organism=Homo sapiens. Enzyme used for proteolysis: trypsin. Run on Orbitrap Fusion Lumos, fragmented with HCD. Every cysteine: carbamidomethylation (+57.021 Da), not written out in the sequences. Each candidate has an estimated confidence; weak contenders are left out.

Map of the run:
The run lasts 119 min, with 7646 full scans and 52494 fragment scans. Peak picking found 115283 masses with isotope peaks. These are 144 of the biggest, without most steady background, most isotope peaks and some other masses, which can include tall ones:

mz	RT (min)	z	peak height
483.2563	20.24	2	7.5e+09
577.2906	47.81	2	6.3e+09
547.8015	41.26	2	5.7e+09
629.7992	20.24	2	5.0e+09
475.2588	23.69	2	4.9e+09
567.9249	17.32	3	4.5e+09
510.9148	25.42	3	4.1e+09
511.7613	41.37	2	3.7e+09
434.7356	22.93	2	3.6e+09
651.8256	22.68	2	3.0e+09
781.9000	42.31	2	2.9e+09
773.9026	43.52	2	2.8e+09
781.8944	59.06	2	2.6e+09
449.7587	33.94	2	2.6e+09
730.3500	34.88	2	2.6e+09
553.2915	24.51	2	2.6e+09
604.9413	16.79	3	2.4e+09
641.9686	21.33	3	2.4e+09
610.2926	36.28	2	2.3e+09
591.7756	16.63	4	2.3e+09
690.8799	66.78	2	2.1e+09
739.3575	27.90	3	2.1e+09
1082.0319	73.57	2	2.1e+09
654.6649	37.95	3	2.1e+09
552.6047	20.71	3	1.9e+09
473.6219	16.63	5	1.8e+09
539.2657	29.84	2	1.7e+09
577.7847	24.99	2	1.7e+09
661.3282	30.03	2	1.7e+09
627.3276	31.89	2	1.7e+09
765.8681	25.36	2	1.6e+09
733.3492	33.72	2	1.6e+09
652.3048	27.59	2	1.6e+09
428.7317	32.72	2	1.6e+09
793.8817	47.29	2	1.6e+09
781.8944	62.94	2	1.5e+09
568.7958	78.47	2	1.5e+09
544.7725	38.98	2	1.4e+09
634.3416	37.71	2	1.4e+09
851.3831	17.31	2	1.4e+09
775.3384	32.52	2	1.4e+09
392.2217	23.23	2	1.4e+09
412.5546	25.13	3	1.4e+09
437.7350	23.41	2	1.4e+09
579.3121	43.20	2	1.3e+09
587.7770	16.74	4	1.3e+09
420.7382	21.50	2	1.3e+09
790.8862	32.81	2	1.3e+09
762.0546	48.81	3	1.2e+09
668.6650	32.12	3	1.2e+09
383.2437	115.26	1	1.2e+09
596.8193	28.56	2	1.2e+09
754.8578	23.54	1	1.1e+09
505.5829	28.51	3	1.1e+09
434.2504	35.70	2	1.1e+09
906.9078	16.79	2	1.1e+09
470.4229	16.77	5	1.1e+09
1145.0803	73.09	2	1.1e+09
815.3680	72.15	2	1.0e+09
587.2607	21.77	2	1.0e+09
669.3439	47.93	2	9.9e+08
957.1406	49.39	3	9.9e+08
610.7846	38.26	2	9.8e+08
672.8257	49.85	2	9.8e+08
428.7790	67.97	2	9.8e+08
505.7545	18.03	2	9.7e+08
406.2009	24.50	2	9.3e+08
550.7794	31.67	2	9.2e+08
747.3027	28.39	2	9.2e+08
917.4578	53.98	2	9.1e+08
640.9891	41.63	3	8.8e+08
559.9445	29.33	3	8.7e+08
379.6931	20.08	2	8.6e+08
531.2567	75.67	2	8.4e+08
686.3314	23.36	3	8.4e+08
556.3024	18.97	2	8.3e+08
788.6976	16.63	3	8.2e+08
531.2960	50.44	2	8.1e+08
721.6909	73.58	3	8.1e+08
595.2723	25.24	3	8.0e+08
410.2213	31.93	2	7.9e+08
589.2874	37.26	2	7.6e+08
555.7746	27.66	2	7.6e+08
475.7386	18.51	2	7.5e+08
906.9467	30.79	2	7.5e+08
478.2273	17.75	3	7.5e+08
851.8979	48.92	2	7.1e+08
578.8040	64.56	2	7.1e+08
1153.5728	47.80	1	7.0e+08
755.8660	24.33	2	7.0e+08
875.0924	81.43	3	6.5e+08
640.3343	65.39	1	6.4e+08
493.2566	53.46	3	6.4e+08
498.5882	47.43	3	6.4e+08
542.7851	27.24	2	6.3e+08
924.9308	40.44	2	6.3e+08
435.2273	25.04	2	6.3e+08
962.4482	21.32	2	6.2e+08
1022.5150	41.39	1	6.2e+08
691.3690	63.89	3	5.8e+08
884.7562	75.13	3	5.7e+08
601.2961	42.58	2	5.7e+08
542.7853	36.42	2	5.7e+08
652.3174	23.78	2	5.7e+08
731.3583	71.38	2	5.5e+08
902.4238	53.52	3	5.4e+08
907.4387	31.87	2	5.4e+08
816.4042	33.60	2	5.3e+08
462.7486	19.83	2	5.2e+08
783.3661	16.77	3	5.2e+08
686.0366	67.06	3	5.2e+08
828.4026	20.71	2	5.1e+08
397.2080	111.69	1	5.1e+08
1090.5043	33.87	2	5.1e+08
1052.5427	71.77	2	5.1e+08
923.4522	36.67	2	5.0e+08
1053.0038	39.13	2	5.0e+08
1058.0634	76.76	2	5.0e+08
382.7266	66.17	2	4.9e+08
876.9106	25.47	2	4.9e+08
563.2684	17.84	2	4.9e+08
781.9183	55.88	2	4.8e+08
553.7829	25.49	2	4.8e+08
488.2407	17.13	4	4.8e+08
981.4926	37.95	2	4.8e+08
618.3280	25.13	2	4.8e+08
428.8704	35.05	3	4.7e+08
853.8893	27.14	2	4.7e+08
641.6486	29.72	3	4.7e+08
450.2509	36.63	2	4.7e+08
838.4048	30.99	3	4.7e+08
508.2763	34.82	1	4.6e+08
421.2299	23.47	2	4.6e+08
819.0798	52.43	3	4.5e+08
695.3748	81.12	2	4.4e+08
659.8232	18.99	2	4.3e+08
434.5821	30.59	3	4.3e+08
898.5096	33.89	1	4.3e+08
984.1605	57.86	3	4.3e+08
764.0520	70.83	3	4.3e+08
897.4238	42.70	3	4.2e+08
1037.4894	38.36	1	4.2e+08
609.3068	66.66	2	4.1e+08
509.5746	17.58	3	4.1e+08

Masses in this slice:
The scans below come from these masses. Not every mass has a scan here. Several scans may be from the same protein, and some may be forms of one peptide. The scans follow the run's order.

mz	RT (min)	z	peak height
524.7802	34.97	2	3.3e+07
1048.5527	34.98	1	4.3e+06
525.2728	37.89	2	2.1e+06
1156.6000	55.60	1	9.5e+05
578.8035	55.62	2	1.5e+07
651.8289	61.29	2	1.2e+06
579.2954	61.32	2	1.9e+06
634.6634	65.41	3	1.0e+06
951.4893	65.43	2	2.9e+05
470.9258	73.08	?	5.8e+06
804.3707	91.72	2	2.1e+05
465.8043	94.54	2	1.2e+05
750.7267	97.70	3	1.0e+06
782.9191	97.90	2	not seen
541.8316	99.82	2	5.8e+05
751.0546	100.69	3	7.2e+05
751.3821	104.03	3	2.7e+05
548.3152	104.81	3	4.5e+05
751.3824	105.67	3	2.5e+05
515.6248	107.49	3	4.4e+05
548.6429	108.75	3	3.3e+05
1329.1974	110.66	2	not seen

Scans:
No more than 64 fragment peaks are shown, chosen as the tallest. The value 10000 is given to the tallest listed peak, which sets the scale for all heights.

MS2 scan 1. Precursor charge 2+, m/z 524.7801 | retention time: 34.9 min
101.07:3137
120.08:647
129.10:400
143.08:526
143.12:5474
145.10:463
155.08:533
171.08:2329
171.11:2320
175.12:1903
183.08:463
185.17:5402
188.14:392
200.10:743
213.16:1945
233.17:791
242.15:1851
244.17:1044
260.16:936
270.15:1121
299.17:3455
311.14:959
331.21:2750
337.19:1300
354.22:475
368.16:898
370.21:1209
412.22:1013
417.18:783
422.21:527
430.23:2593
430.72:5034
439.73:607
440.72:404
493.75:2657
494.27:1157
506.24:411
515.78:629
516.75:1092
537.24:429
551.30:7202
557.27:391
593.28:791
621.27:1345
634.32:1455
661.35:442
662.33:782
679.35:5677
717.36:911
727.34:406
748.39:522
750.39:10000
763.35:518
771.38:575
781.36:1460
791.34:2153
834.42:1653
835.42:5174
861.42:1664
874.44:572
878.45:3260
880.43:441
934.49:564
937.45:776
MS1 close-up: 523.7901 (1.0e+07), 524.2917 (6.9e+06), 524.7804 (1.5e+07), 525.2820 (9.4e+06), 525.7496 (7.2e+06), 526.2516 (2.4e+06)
Suggested sequence: GLQAQGYGVR, probability 99%
From: Tumor necrosis factor ligand superfamily member 13 (TNFSF13, O75888) (or a close relative)
Ions assigned:
mz,ion
750.39,y7
551.30,y5
679.35,y6
143.12,a2
299.17,b3
878.45,y8
101.07,immonium Q
331.21,y3
171.11,b2
175.12,y1
242.15,int LQ
861.42,y8-17
370.21,b4
494.27,y4
662.33,y6-17
200.10,int QA
515.78,parent-18^2
439.73,y8^2
874.44,b9

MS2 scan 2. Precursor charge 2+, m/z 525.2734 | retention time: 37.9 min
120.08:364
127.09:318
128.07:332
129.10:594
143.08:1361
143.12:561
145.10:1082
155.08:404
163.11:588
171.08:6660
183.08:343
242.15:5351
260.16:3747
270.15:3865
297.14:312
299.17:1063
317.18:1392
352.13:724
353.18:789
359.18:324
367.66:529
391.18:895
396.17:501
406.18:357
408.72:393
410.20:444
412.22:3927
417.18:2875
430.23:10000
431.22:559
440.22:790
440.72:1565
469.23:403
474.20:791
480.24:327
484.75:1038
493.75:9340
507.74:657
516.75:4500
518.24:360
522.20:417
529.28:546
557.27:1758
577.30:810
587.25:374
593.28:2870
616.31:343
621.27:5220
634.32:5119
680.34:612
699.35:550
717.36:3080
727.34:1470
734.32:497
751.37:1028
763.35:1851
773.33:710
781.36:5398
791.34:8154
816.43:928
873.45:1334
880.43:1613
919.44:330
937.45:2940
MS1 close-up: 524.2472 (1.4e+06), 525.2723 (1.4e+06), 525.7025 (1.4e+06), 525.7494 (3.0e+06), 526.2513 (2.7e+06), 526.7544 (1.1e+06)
Suggested sequence: no peptide assigned

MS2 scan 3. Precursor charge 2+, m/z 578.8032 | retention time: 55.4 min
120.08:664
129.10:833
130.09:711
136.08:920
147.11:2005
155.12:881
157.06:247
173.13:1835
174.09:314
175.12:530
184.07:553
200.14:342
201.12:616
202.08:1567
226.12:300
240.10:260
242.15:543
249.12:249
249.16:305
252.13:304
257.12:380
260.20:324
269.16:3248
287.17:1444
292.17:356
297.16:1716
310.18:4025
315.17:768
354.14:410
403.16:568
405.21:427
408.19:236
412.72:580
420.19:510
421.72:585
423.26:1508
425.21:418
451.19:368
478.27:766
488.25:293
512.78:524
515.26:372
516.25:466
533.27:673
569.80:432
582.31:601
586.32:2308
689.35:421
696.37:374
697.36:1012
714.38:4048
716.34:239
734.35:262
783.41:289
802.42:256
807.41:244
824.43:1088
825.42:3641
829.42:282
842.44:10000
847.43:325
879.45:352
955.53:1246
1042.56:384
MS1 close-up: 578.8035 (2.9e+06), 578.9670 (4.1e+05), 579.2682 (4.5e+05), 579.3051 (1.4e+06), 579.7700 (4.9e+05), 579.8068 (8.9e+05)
Suggested sequence: GGSIQQYIYK, probability 99%
From: Proteoglycan 4 (PRG4, Q92954)
Ions assigned:
mz,ion
842.44,y6
714.38,y5
310.18,y2
825.42,y6-17
586.32,y4
147.11,y1
173.13,int SI-28
297.16,b4-18
202.08,b3
423.26,y3
287.17,a4
955.53,y7
697.36,y5-17
136.08,immonium Y
129.10,y1-18
315.17,b4
478.27,y7^2
130.09,y1-17
533.27,int IQQY
201.12,int SI
421.72,y6^2
184.07,b3-18
242.15,int IQ
512.78,y8-18^2
420.19,int QQY
569.80,parent-18^2
405.21,int QYI
425.21,b5-18
1042.56,y8
257.12,int QQ
292.17,y2-18
847.43,b8
174.09,a3
829.42,b8-18
734.35,b7
716.34,b7-18

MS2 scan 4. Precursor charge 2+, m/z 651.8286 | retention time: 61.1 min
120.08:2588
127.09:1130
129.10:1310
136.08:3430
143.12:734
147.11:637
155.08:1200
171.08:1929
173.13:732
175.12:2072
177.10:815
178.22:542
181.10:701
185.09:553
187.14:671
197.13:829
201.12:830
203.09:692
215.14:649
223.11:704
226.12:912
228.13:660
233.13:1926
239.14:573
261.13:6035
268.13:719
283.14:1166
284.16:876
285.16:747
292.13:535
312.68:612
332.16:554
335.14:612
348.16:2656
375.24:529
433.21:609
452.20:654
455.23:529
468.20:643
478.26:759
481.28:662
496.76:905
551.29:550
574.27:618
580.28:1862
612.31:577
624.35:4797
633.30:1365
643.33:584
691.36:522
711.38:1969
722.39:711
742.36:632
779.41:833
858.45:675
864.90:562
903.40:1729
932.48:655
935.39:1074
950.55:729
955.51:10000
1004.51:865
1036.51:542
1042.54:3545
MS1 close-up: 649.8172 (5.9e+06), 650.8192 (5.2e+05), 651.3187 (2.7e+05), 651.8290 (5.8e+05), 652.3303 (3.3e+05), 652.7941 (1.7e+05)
Suggested sequence: M[+15.9949]LSPFSPPSPAR, probability 99%
From: Proteoglycan 4 (PRG4, Q92954)
Ions assigned:
mz,ion
955.51,y9
261.13,b2
624.35,y6
1042.54,y10
348.16,b3
120.08,immonium F
175.12,y1
711.38,y7
233.13,a2
284.16,b3-64
201.12,int LS
197.13,b2-64
478.26,y9^2
173.13,int LS-28
858.45,y8
574.27,b5-18
312.68,y6^2
643.33,parent-17^2
332.16,int SPF
185.09,int SP

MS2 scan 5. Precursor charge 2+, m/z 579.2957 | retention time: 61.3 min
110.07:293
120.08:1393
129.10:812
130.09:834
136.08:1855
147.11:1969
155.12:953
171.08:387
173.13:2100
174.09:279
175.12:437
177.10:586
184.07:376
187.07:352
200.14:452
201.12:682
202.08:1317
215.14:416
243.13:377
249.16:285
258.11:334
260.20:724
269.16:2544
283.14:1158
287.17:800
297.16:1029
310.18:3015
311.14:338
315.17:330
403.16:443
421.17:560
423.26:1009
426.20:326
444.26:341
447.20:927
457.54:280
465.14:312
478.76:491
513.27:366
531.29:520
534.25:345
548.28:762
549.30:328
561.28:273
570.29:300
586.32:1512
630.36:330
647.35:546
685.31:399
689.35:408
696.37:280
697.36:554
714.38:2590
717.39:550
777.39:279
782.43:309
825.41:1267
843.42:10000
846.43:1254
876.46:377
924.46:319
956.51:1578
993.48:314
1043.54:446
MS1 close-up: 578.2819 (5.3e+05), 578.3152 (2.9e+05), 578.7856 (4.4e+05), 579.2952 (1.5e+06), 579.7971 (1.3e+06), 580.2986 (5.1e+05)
Against scan 3, the neutral mass is about 0.99 Da heavier. Shared peaks include scan 3's b3, b4, y1, y2, y3, y4 and y5. Moved by the same mass, divided by the ion's charge: that scan's y6 to 843.42, y7 to 956.51, y7^2 to 478.76, y8 to 1043.54.
Suggested sequence: GGSIQ[+0.9840]QYIYK, probability 99%
From: Proteoglycan 4 (PRG4, Q92954)
Ions assigned:
mz,ion
843.42,y6
310.18,y2
714.38,y5
173.13,int SI-28
147.11,y1
136.08,immonium Y
956.51,y7
586.32,y4
202.08,b3
297.16,b4-18
423.26,y3
130.09,y1-17
129.10,y1-18
287.17,a4
201.12,int SI
421.17,int Q[+0.9840]QY
697.36,y5-17
478.76,y7^2
1043.54,y8
215.14,int IQ[+0.9840]-28
243.13,int IQ[+0.9840]
184.07,b3-18
513.27,y8-18^2
534.25,int IQ[+0.9840]QY
258.11,int Q[+0.9840]Q
315.17,b4
426.20,b5-18
570.29,parent-18^2
174.09,a3

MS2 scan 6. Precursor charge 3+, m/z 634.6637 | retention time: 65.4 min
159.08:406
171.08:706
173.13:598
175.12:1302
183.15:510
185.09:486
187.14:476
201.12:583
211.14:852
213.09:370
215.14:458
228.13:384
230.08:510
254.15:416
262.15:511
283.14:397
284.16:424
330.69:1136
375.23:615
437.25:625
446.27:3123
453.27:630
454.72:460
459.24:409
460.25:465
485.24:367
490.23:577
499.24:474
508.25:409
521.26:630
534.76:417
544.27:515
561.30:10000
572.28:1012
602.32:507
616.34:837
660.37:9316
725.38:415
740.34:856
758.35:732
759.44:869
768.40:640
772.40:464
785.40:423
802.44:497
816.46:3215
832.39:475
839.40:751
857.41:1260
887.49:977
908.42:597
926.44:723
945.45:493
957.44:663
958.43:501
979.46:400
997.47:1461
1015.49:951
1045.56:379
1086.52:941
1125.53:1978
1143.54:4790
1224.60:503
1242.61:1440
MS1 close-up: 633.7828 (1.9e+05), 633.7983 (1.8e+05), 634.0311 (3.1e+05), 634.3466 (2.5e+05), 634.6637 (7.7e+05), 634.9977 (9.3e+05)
Suggested sequence: ETAFTHAVSAAGVVN[+0.9840]AISR, probability 99%
From: Protein Wnt-5b (WNT5B, Q9H1J7)
Ions assigned:
mz,ion
561.30,y5
660.37,y6
1143.54,b12
816.46,y8
446.27,y4
1125.53,b12-18
997.47,b10-18
1242.61,b13
175.12,y1
857.41,b8
330.69,y6^2
572.28,b12^2
887.49,y9
1015.49,b10
1086.52,b11
759.44,y7
740.34,b7-18
839.40,b8-18
758.35,b7
926.44,b9-18
375.23,y3
173.13,int IS-28
201.12,int IS
544.27,y5-17
262.15,y2
1224.60,b13-18
499.24,b10-18^2
534.76,b11-18^2
508.25,b10^2
159.08,int SA
228.13,int AGV
1045.56,y11
213.09,b2-18

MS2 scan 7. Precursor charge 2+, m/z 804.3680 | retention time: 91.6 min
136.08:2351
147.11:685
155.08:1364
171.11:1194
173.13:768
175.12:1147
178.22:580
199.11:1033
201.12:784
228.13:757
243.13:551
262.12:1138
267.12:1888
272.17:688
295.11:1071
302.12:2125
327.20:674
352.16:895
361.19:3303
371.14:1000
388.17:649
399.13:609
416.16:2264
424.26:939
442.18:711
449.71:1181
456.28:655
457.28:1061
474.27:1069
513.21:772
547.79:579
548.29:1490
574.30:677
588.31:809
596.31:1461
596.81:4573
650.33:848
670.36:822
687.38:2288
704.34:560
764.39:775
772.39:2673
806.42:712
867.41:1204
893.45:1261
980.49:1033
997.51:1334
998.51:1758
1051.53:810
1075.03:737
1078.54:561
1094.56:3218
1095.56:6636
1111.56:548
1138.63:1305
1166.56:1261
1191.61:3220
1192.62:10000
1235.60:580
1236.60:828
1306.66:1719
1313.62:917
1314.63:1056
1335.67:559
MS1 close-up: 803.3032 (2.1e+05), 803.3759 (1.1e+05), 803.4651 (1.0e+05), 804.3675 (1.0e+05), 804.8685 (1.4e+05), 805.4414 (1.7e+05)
Suggested sequence: M[+15.9949]FFDALYDEDVVK, probability 90%
From: Eukaryotic translation initiation factor 4 gamma 1 (EIF4G1, Q04637)
Ions assigned:
mz,ion
136.08,immonium Y
267.12,a2
1166.56,y10
867.41,y7
295.11,b2
1314.63,y11 iso1
980.49,y8
1313.62,y11
1051.53,y9
442.18,b3
147.11,y1
704.34,y6

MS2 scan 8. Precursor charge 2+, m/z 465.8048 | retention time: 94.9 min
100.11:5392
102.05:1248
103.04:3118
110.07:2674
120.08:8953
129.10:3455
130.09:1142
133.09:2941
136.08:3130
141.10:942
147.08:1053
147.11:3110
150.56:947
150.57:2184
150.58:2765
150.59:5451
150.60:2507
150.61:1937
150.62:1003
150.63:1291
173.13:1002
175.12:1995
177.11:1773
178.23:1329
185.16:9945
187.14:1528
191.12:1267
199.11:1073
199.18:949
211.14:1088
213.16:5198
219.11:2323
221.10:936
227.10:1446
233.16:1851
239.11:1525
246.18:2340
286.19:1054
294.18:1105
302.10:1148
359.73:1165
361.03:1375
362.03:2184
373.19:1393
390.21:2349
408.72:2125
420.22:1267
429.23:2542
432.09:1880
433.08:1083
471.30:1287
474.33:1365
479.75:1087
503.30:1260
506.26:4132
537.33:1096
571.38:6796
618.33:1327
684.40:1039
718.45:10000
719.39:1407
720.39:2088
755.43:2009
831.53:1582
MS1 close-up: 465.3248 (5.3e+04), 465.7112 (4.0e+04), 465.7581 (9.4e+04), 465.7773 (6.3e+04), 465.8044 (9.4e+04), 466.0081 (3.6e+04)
Suggested sequence: VLFPLLTK, probability 80%
From: Golgi-specific brefeldin A-resistance guanine nucleotide exchange factor 1 (GBF1, Q92538), if the peptide is right
Ions assigned:
mz,ion
718.45,y6
185.16,a2
120.08,immonium F
571.38,y5
213.16,b2
129.10,y1-18
147.11,y1
831.53,y7
474.33,y4
471.30,int LFPL
359.73,y6^2
130.09,y1-17
286.19,y5^2

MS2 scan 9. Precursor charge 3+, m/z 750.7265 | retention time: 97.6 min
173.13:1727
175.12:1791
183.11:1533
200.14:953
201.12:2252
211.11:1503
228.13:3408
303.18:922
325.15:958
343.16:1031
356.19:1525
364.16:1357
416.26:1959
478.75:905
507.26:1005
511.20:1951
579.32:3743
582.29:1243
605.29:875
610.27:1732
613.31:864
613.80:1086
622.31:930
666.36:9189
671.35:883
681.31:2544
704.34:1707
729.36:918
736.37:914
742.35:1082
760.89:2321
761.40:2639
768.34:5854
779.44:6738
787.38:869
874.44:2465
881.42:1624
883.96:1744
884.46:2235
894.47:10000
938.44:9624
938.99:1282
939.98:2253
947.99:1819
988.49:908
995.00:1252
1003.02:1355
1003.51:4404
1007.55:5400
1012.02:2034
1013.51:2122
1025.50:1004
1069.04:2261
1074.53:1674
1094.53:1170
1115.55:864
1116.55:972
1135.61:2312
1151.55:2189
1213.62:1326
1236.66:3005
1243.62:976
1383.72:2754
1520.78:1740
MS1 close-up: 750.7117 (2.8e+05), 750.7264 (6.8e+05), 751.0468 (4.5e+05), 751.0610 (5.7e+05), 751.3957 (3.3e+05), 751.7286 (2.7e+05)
Suggested sequence: LNQQFVHFTQLDLSYLQR, probability 99%
From: Alpha-1,3-mannosyl-glycoprotein 2-beta-N-acetylglucosaminyltransferase (MGAT1, P26572)
Ions assigned:
mz,ion
894.47,y7
666.36,y5
779.44,y6
1007.55,y8
1003.51,y16-17^2
579.32,y4
228.13,b2
1236.66,y10
1383.72,y11
761.40,y12^2 iso1
760.89,y12^2
1135.61,y9
1069.04,y17^2
201.12,int LS
884.46,y14^2 iso1
1012.02,y16^2
416.26,y3
947.99,y15^2
175.12,y1
883.96,y14^2
1520.78,y12
173.13,int LS-28
183.11,int LS-18
356.19,b3
211.11,b2-17
1003.02,y16-18^2
938.99,y15-18^2
613.80,b10-17^2
1243.62,b10
1116.55,b9 iso1
200.14,a2
622.31,b10^2
303.18,y2
736.37,b12^2
613.31,b5-18
1115.55,b9

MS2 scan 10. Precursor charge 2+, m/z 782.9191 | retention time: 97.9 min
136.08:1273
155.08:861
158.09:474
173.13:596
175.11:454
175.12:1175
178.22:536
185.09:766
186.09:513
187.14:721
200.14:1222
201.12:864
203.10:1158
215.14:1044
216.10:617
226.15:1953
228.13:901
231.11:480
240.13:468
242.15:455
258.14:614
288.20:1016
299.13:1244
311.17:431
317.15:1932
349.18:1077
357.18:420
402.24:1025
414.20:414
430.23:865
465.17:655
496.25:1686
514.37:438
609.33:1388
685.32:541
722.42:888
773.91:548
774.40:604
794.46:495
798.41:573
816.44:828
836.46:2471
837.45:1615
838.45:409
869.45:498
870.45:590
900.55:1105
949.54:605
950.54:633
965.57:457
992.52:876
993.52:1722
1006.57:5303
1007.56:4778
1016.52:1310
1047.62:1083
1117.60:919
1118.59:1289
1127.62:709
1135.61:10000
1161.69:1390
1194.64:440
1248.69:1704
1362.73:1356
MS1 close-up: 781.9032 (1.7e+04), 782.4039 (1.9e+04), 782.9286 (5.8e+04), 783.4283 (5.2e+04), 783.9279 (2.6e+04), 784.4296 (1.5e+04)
Suggested sequence: TTNIQ[+0.9840]GINLLFSSR, probability 80%; alternatively TTNIQGIN[+0.9840]LLFSSR, probability 15%
From: Complement C4-B (C4B, P0C0L5) (or a close relative)
Ions assigned, assuming the first:
mz,ion
1135.61,y10
1006.57,y9
836.46,y7
317.15,b3
1248.69,y11
496.25,y4
609.33,y5
1362.73,y12
1118.59,y10-17
299.13,b3-18
200.14,int NI-28
175.12,y1
203.10,b2
349.18,y3
402.24,a4
1117.60,y10-18
228.13,int NI
722.42,y6
430.23,b4
185.09,b2-18
950.54,y8 iso1
216.10,int TN
949.54,y8
774.40,parent-17^2
773.91,parent-18^2
158.09,y1-17
175.11,a2
357.18,int NIQ[+0.9840]
414.20,int NIQ[+0.9840]G

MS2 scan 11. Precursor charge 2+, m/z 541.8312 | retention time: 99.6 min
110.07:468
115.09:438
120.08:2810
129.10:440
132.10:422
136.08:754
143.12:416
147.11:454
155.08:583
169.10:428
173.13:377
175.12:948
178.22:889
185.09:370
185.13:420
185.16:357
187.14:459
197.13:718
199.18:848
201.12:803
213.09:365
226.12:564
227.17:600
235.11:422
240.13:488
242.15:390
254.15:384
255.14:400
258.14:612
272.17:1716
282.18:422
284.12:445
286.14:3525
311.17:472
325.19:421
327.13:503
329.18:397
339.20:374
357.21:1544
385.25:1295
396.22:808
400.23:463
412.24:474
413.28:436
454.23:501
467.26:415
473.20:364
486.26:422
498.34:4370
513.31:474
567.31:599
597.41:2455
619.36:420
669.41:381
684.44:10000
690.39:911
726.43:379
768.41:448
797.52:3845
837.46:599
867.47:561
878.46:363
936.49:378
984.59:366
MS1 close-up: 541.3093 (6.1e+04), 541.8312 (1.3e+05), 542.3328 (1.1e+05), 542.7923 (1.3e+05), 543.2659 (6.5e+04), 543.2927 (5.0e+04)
Suggested sequence: GDILSVIIPR, probability 99%
From: Tumor necrosis factor ligand superfamily member 13 (TNFSF13, O75888) (or a close relative)
Ions assigned:
mz,ion
684.44,y6
498.34,y4
797.52,y7
286.14,b3
597.41,y5
272.17,y2
385.25,y3
175.12,y1
199.18,int IL-28
201.12,int LS
258.14,a3
227.17,int IL
567.31,b6-18
413.28,int ILSV
486.26,b5
255.14,y2-17
173.13,int LS-28

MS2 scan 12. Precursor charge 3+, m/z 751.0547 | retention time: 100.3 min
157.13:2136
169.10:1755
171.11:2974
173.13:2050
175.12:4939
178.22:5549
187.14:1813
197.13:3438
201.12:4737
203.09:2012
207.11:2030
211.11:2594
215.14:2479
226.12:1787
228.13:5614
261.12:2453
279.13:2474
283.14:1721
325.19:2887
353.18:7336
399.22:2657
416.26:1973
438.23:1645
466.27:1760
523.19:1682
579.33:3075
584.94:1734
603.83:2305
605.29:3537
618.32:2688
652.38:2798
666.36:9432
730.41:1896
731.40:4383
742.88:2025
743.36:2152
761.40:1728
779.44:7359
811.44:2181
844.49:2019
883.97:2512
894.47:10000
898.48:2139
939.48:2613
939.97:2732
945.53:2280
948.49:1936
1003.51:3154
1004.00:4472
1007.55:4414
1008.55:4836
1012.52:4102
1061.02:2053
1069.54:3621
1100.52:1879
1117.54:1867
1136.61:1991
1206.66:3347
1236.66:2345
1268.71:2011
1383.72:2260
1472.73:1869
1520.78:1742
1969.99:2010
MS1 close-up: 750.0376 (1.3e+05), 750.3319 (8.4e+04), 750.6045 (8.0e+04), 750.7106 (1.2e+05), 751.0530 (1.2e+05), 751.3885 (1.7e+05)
Against scan 9, the neutral mass is about 0.98 Da heavier. Recurring here: that scan's y5, y6, y7, y8, y10, y11, y12 and y14^2. Shifted by that mass, divided by the ion's charge: scan 9's y15^2 to 948.49, y16^2 to 1012.52, y17^2 to 1069.54.
Suggested sequence: LNQQ[+0.9840]FVHFTQLDLSYLQR, probability 80%; alternatively LNQ[+0.9840]QFVHFTQLDLSYLQR, probability 20%
From: Alpha-1,3-mannosyl-glycoprotein 2-beta-N-acetylglucosaminyltransferase (MGAT1, P26572)
Ions assigned, assuming the first:
mz,ion
894.47,y7
666.36,y5
779.44,y6
228.13,b2
175.12,y1
1008.55,y8 iso1
201.12,int LS
1004.00,y16-17^2
1007.55,y8
1012.52,y16^2
1069.54,y17^2
1003.51,y16-18^2
579.33,y4
939.97,y15-17^2
939.48,y15-18^2
211.11,b2-17
883.97,y14^2
1236.66,y10
1383.72,y11
1061.02,y17-17^2
173.13,int LS-28
416.26,y3
948.49,y15^2
1472.73,b12
1520.78,y12

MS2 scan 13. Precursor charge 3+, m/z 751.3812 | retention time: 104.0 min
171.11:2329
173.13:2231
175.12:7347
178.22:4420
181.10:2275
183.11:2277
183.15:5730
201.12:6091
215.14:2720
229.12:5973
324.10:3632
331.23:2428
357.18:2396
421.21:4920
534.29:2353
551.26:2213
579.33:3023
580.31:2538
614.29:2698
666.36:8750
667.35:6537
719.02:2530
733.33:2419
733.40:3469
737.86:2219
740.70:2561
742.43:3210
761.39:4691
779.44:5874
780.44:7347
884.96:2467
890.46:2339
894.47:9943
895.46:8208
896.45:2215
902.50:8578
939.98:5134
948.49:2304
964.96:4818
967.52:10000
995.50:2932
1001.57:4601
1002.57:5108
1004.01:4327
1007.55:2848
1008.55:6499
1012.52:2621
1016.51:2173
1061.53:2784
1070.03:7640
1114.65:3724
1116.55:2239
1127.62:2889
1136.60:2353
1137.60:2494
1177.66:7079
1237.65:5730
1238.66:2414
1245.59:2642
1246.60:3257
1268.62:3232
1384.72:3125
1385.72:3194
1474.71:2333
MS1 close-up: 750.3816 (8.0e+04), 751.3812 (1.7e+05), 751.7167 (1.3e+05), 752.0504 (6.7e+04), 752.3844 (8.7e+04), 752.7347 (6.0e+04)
Relative to scan 9, this peptide measures about 1.96 Da heavier. Recurring here: scan 9's y1, y4, y5, y6, y7 and y8. Moved by the same mass, divided by the ion's charge: that scan's b10 to 1245.59, y17^2 to 1070.03.
Suggested sequence: LN[+0.9840]QQFVHFTQ[+0.9840]LDLSYLQR, probability 98%
From: Alpha-1,3-mannosyl-glycoprotein 2-beta-N-acetylglucosaminyltransferase (MGAT1, P26572)
Ions assigned:
mz,ion
894.47,y7
666.36,y5
1070.03,y17^2
175.12,y1
201.12,a2
229.12,b2
779.44,y6
1237.65,y10
939.98,y15-17^2
761.39,y12^2
1004.01,y16-17^2
1246.60,b10 iso1
1385.72,y11 iso1
1384.72,y11
579.33,y4
1007.55,y8
1061.53,y17-17^2
614.29,b5-18
1245.59,b10
1012.52,y16^2
1137.60,y9 iso1
357.18,b3
1136.60,y9
948.49,y15^2
1116.55,b9

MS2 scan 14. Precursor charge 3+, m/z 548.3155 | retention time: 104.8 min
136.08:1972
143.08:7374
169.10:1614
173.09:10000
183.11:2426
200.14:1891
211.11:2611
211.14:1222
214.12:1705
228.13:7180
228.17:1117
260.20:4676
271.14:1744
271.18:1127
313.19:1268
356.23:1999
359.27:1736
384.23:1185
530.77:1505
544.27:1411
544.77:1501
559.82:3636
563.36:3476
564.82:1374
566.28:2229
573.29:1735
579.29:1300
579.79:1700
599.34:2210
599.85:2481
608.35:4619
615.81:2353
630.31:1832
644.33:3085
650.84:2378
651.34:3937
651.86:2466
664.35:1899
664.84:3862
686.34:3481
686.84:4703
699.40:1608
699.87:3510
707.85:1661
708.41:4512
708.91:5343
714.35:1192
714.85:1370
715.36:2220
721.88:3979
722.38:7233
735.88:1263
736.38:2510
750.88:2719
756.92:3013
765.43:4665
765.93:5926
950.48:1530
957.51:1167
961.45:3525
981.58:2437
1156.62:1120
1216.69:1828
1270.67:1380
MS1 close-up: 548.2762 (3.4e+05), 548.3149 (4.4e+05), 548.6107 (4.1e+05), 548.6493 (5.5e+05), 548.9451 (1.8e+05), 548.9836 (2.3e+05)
Suggested sequence: LNLSPHGTFLGFVKL, probability 99%
From: Tumor necrosis factor ligand superfamily member 13 (TNFSF13, O75888) (or a close relative)
Ions assigned:
mz,ion
228.13,b2
765.93,y14^2 iso1
708.91,y13^2 iso1
260.20,y2
765.43,y14^2
608.35,y11^2
708.41,y13^2
559.82,y10^2
563.36,y5
756.92,y14-17^2
211.11,b2-17
599.85,y11-18^2 iso1
981.58,y9
599.34,y11-18^2
200.14,a2
359.27,y3
699.40,y13-18^2
950.48,b9-17

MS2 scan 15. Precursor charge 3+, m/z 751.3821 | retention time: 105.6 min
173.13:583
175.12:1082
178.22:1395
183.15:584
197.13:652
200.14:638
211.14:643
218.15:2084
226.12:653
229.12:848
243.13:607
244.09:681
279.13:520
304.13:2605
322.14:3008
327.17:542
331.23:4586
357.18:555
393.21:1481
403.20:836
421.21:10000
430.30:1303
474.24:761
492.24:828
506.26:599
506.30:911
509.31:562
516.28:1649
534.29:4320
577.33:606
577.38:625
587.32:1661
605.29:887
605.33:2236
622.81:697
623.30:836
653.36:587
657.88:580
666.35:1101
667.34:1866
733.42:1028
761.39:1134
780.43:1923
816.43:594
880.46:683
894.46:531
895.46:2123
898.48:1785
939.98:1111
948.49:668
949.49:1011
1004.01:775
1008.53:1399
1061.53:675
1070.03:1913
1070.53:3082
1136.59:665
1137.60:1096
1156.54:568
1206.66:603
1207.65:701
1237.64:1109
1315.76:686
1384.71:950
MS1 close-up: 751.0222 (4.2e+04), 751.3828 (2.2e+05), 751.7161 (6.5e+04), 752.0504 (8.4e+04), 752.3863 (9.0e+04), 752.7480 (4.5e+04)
The same precursor as scan 13, but 2 min later. A modification may sit on another residue here, which would move the fragments between the two sites. Recurring here: that scan's b3, y1, y9, y10, y11, y12^2, y15^2 and y17^2.
Suggested sequence: LN[+0.9840]QQFVHFTQLDLSYLQ[+0.9840]R, probability 95%
From: Alpha-1,3-mannosyl-glycoprotein 2-beta-N-acetylglucosaminyltransferase (MGAT1, P26572)
Ions assigned:
mz,ion
1070.53,y17^2 iso1
895.46,y7
780.43,y6
1070.03,y17^2
667.34,y5
1008.53,y8
761.39,y12^2
939.98,y15-17^2
1237.64,y10
175.12,y1
1384.71,y11
229.12,b2
1004.01,y16-17^2
622.81,b10^2
1061.53,y17-17^2
948.49,y15^2
1136.59,y9
357.18,b3

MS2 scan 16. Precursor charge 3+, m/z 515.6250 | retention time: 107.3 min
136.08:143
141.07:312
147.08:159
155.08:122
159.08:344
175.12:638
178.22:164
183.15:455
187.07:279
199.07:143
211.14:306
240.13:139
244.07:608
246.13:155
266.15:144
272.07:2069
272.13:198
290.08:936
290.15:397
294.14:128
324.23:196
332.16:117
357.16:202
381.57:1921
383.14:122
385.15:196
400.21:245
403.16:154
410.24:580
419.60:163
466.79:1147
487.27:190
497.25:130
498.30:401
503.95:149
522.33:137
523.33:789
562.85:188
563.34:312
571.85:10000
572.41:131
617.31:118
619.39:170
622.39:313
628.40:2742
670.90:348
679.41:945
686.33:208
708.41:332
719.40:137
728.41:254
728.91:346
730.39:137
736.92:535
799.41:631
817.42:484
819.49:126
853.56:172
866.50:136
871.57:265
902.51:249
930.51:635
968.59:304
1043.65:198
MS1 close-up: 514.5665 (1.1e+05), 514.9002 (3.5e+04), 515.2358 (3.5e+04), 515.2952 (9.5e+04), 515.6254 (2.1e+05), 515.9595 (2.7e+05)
Suggested sequence: ECLPLIIFLRN[+0.9840]R, probability 98%
From: Small ribosomal subunit protein eS4, X isoform (RPS4X, P62701)
Ions assigned:
mz,ion
571.85,y9^2
628.40,y10^2
272.07,b2-18
381.57,y9^3
466.79,y7^2
290.08,b2
523.33,y8^2
175.12,y1
410.24,y6^2
183.15,int LP-28
290.15,y2
708.41,y11^2
563.34,y9-17^2
211.14,int LP
272.13,y2-18
324.23,int LPL
385.15,b3-18
403.16,b3
819.49,y6

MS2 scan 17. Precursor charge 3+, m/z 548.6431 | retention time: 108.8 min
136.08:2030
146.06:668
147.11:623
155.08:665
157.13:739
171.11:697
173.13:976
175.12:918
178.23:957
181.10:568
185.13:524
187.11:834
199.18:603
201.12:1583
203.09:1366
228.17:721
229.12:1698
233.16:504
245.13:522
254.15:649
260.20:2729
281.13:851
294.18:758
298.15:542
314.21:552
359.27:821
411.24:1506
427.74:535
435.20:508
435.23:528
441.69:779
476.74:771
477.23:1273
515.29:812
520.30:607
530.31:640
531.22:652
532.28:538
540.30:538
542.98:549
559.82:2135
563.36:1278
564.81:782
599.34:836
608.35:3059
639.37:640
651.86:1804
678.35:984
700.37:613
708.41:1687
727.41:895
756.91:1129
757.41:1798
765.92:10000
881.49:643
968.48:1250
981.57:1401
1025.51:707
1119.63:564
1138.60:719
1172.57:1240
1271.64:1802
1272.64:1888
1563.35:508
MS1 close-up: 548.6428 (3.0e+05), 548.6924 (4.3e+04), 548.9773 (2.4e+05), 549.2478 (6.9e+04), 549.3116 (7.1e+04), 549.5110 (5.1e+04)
Compared with scan 14, the neutral mass is about 0.98 Da heavier. Recurring here: scan 14's y2, y3, y5, y9, y10^2, y11^2 and y13^2. Moved by the same mass, divided by the ion's charge: scan 14's b2 to 229.12, y14^2 to 765.92.
Suggested sequence: LN[+0.9840]LSPHGTFLGFVKL, probability 99%
From: Tumor necrosis factor ligand superfamily member 13 (TNFSF13, O75888) (or a close relative)
Ions assigned:
mz,ion
765.92,y14^2
608.35,y11^2
260.20,y2
559.82,y10^2
651.86,y12^2
757.41,y14-17^2
229.12,b2
708.41,y13^2
201.12,a2
981.57,y9
563.36,y5
968.48,b9
756.91,b14^2
599.34,y11-18^2
359.27,y3
228.17,int VK
1138.60,b11
171.11,int LG
314.21,a3
532.28,b10-18^2
435.23,int LSPH

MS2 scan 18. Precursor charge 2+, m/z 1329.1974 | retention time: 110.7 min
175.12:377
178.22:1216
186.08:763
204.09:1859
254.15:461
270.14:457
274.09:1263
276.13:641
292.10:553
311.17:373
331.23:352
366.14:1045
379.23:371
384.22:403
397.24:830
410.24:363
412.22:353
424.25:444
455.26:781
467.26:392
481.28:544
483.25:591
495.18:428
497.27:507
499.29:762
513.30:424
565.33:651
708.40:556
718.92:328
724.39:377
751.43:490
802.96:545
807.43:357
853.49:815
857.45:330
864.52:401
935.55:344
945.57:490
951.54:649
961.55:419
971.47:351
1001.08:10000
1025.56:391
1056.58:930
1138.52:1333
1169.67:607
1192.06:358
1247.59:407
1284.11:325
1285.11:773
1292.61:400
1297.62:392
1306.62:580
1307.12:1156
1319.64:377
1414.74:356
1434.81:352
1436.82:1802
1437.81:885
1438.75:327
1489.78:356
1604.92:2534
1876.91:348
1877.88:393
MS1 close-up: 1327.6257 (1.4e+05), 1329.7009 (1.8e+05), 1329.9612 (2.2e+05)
Suggested sequence: none found

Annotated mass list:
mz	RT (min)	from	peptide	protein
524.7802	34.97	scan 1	GLQAQGYGVR	TNFSF13 (or a close relative)
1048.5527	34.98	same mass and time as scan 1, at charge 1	GLQAQGYGVR	TNFSF13 (or a close relative)
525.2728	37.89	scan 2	not assigned	-
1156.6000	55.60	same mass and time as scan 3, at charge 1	GGSIQQYIYK	PRG4
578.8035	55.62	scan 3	GGSIQQYIYK	PRG4
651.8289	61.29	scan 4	M[+15.9949]LSPFSPPSPAR	PRG4
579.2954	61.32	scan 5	GGSIQ[+0.9840]QYIYK	PRG4
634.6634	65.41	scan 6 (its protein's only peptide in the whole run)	ETAFTHAVSAAGVVN[+0.9840]AISR	WNT5B (rests on one peptide)
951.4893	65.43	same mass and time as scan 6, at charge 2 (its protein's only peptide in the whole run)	ETAFTHAVSAAGVVN[+0.9840]AISR	WNT5B (rests on one peptide)
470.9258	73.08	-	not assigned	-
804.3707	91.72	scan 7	M[+15.9949]FFDALYDEDVVK	EIF4G1
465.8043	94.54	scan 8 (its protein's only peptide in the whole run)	VLFPLLTK (uncertain)	GBF1, if the peptide is right (rests on one peptide)
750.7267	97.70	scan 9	LNQQFVHFTQLDLSYLQR	MGAT1
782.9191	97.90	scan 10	TTNIQ[+0.9840]GINLLFSSR (site uncertain)	C4B (or a close relative)
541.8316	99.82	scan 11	GDILSVIIPR	TNFSF13 (or a close relative)
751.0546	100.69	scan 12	LNQQ[+0.9840]FVHFTQLDLSYLQR (site uncertain)	MGAT1
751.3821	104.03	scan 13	LN[+0.9840]QQFVHFTQ[+0.9840]LDLSYLQR	MGAT1
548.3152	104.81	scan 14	LNLSPHGTFLGFVKL	TNFSF13 (or a close relative)
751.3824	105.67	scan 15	LN[+0.9840]QQFVHFTQLDLSYLQ[+0.9840]R	MGAT1
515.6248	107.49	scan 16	ECLPLIIFLRN[+0.9840]R	RPS4X
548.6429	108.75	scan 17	LN[+0.9840]LSPHGTFLGFVKL	TNFSF13 (or a close relative)
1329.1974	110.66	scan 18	not assigned	-

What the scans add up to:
- Scans 1, 11, 14 and 17: 3 peptides of Tumor necrosis factor ligand superfamily member 13 (TNFSF13, O75888). These scans cover residues 147-156, 222-231 and 236-250 of its 250 residues. Each could also come from a close relative.
- Scans 3, 4 and 5: 2 peptides of Proteoglycan 4 (PRG4, Q92954). These scans cover residues 1172-1183 and 1265-1274 of its 1404 residues.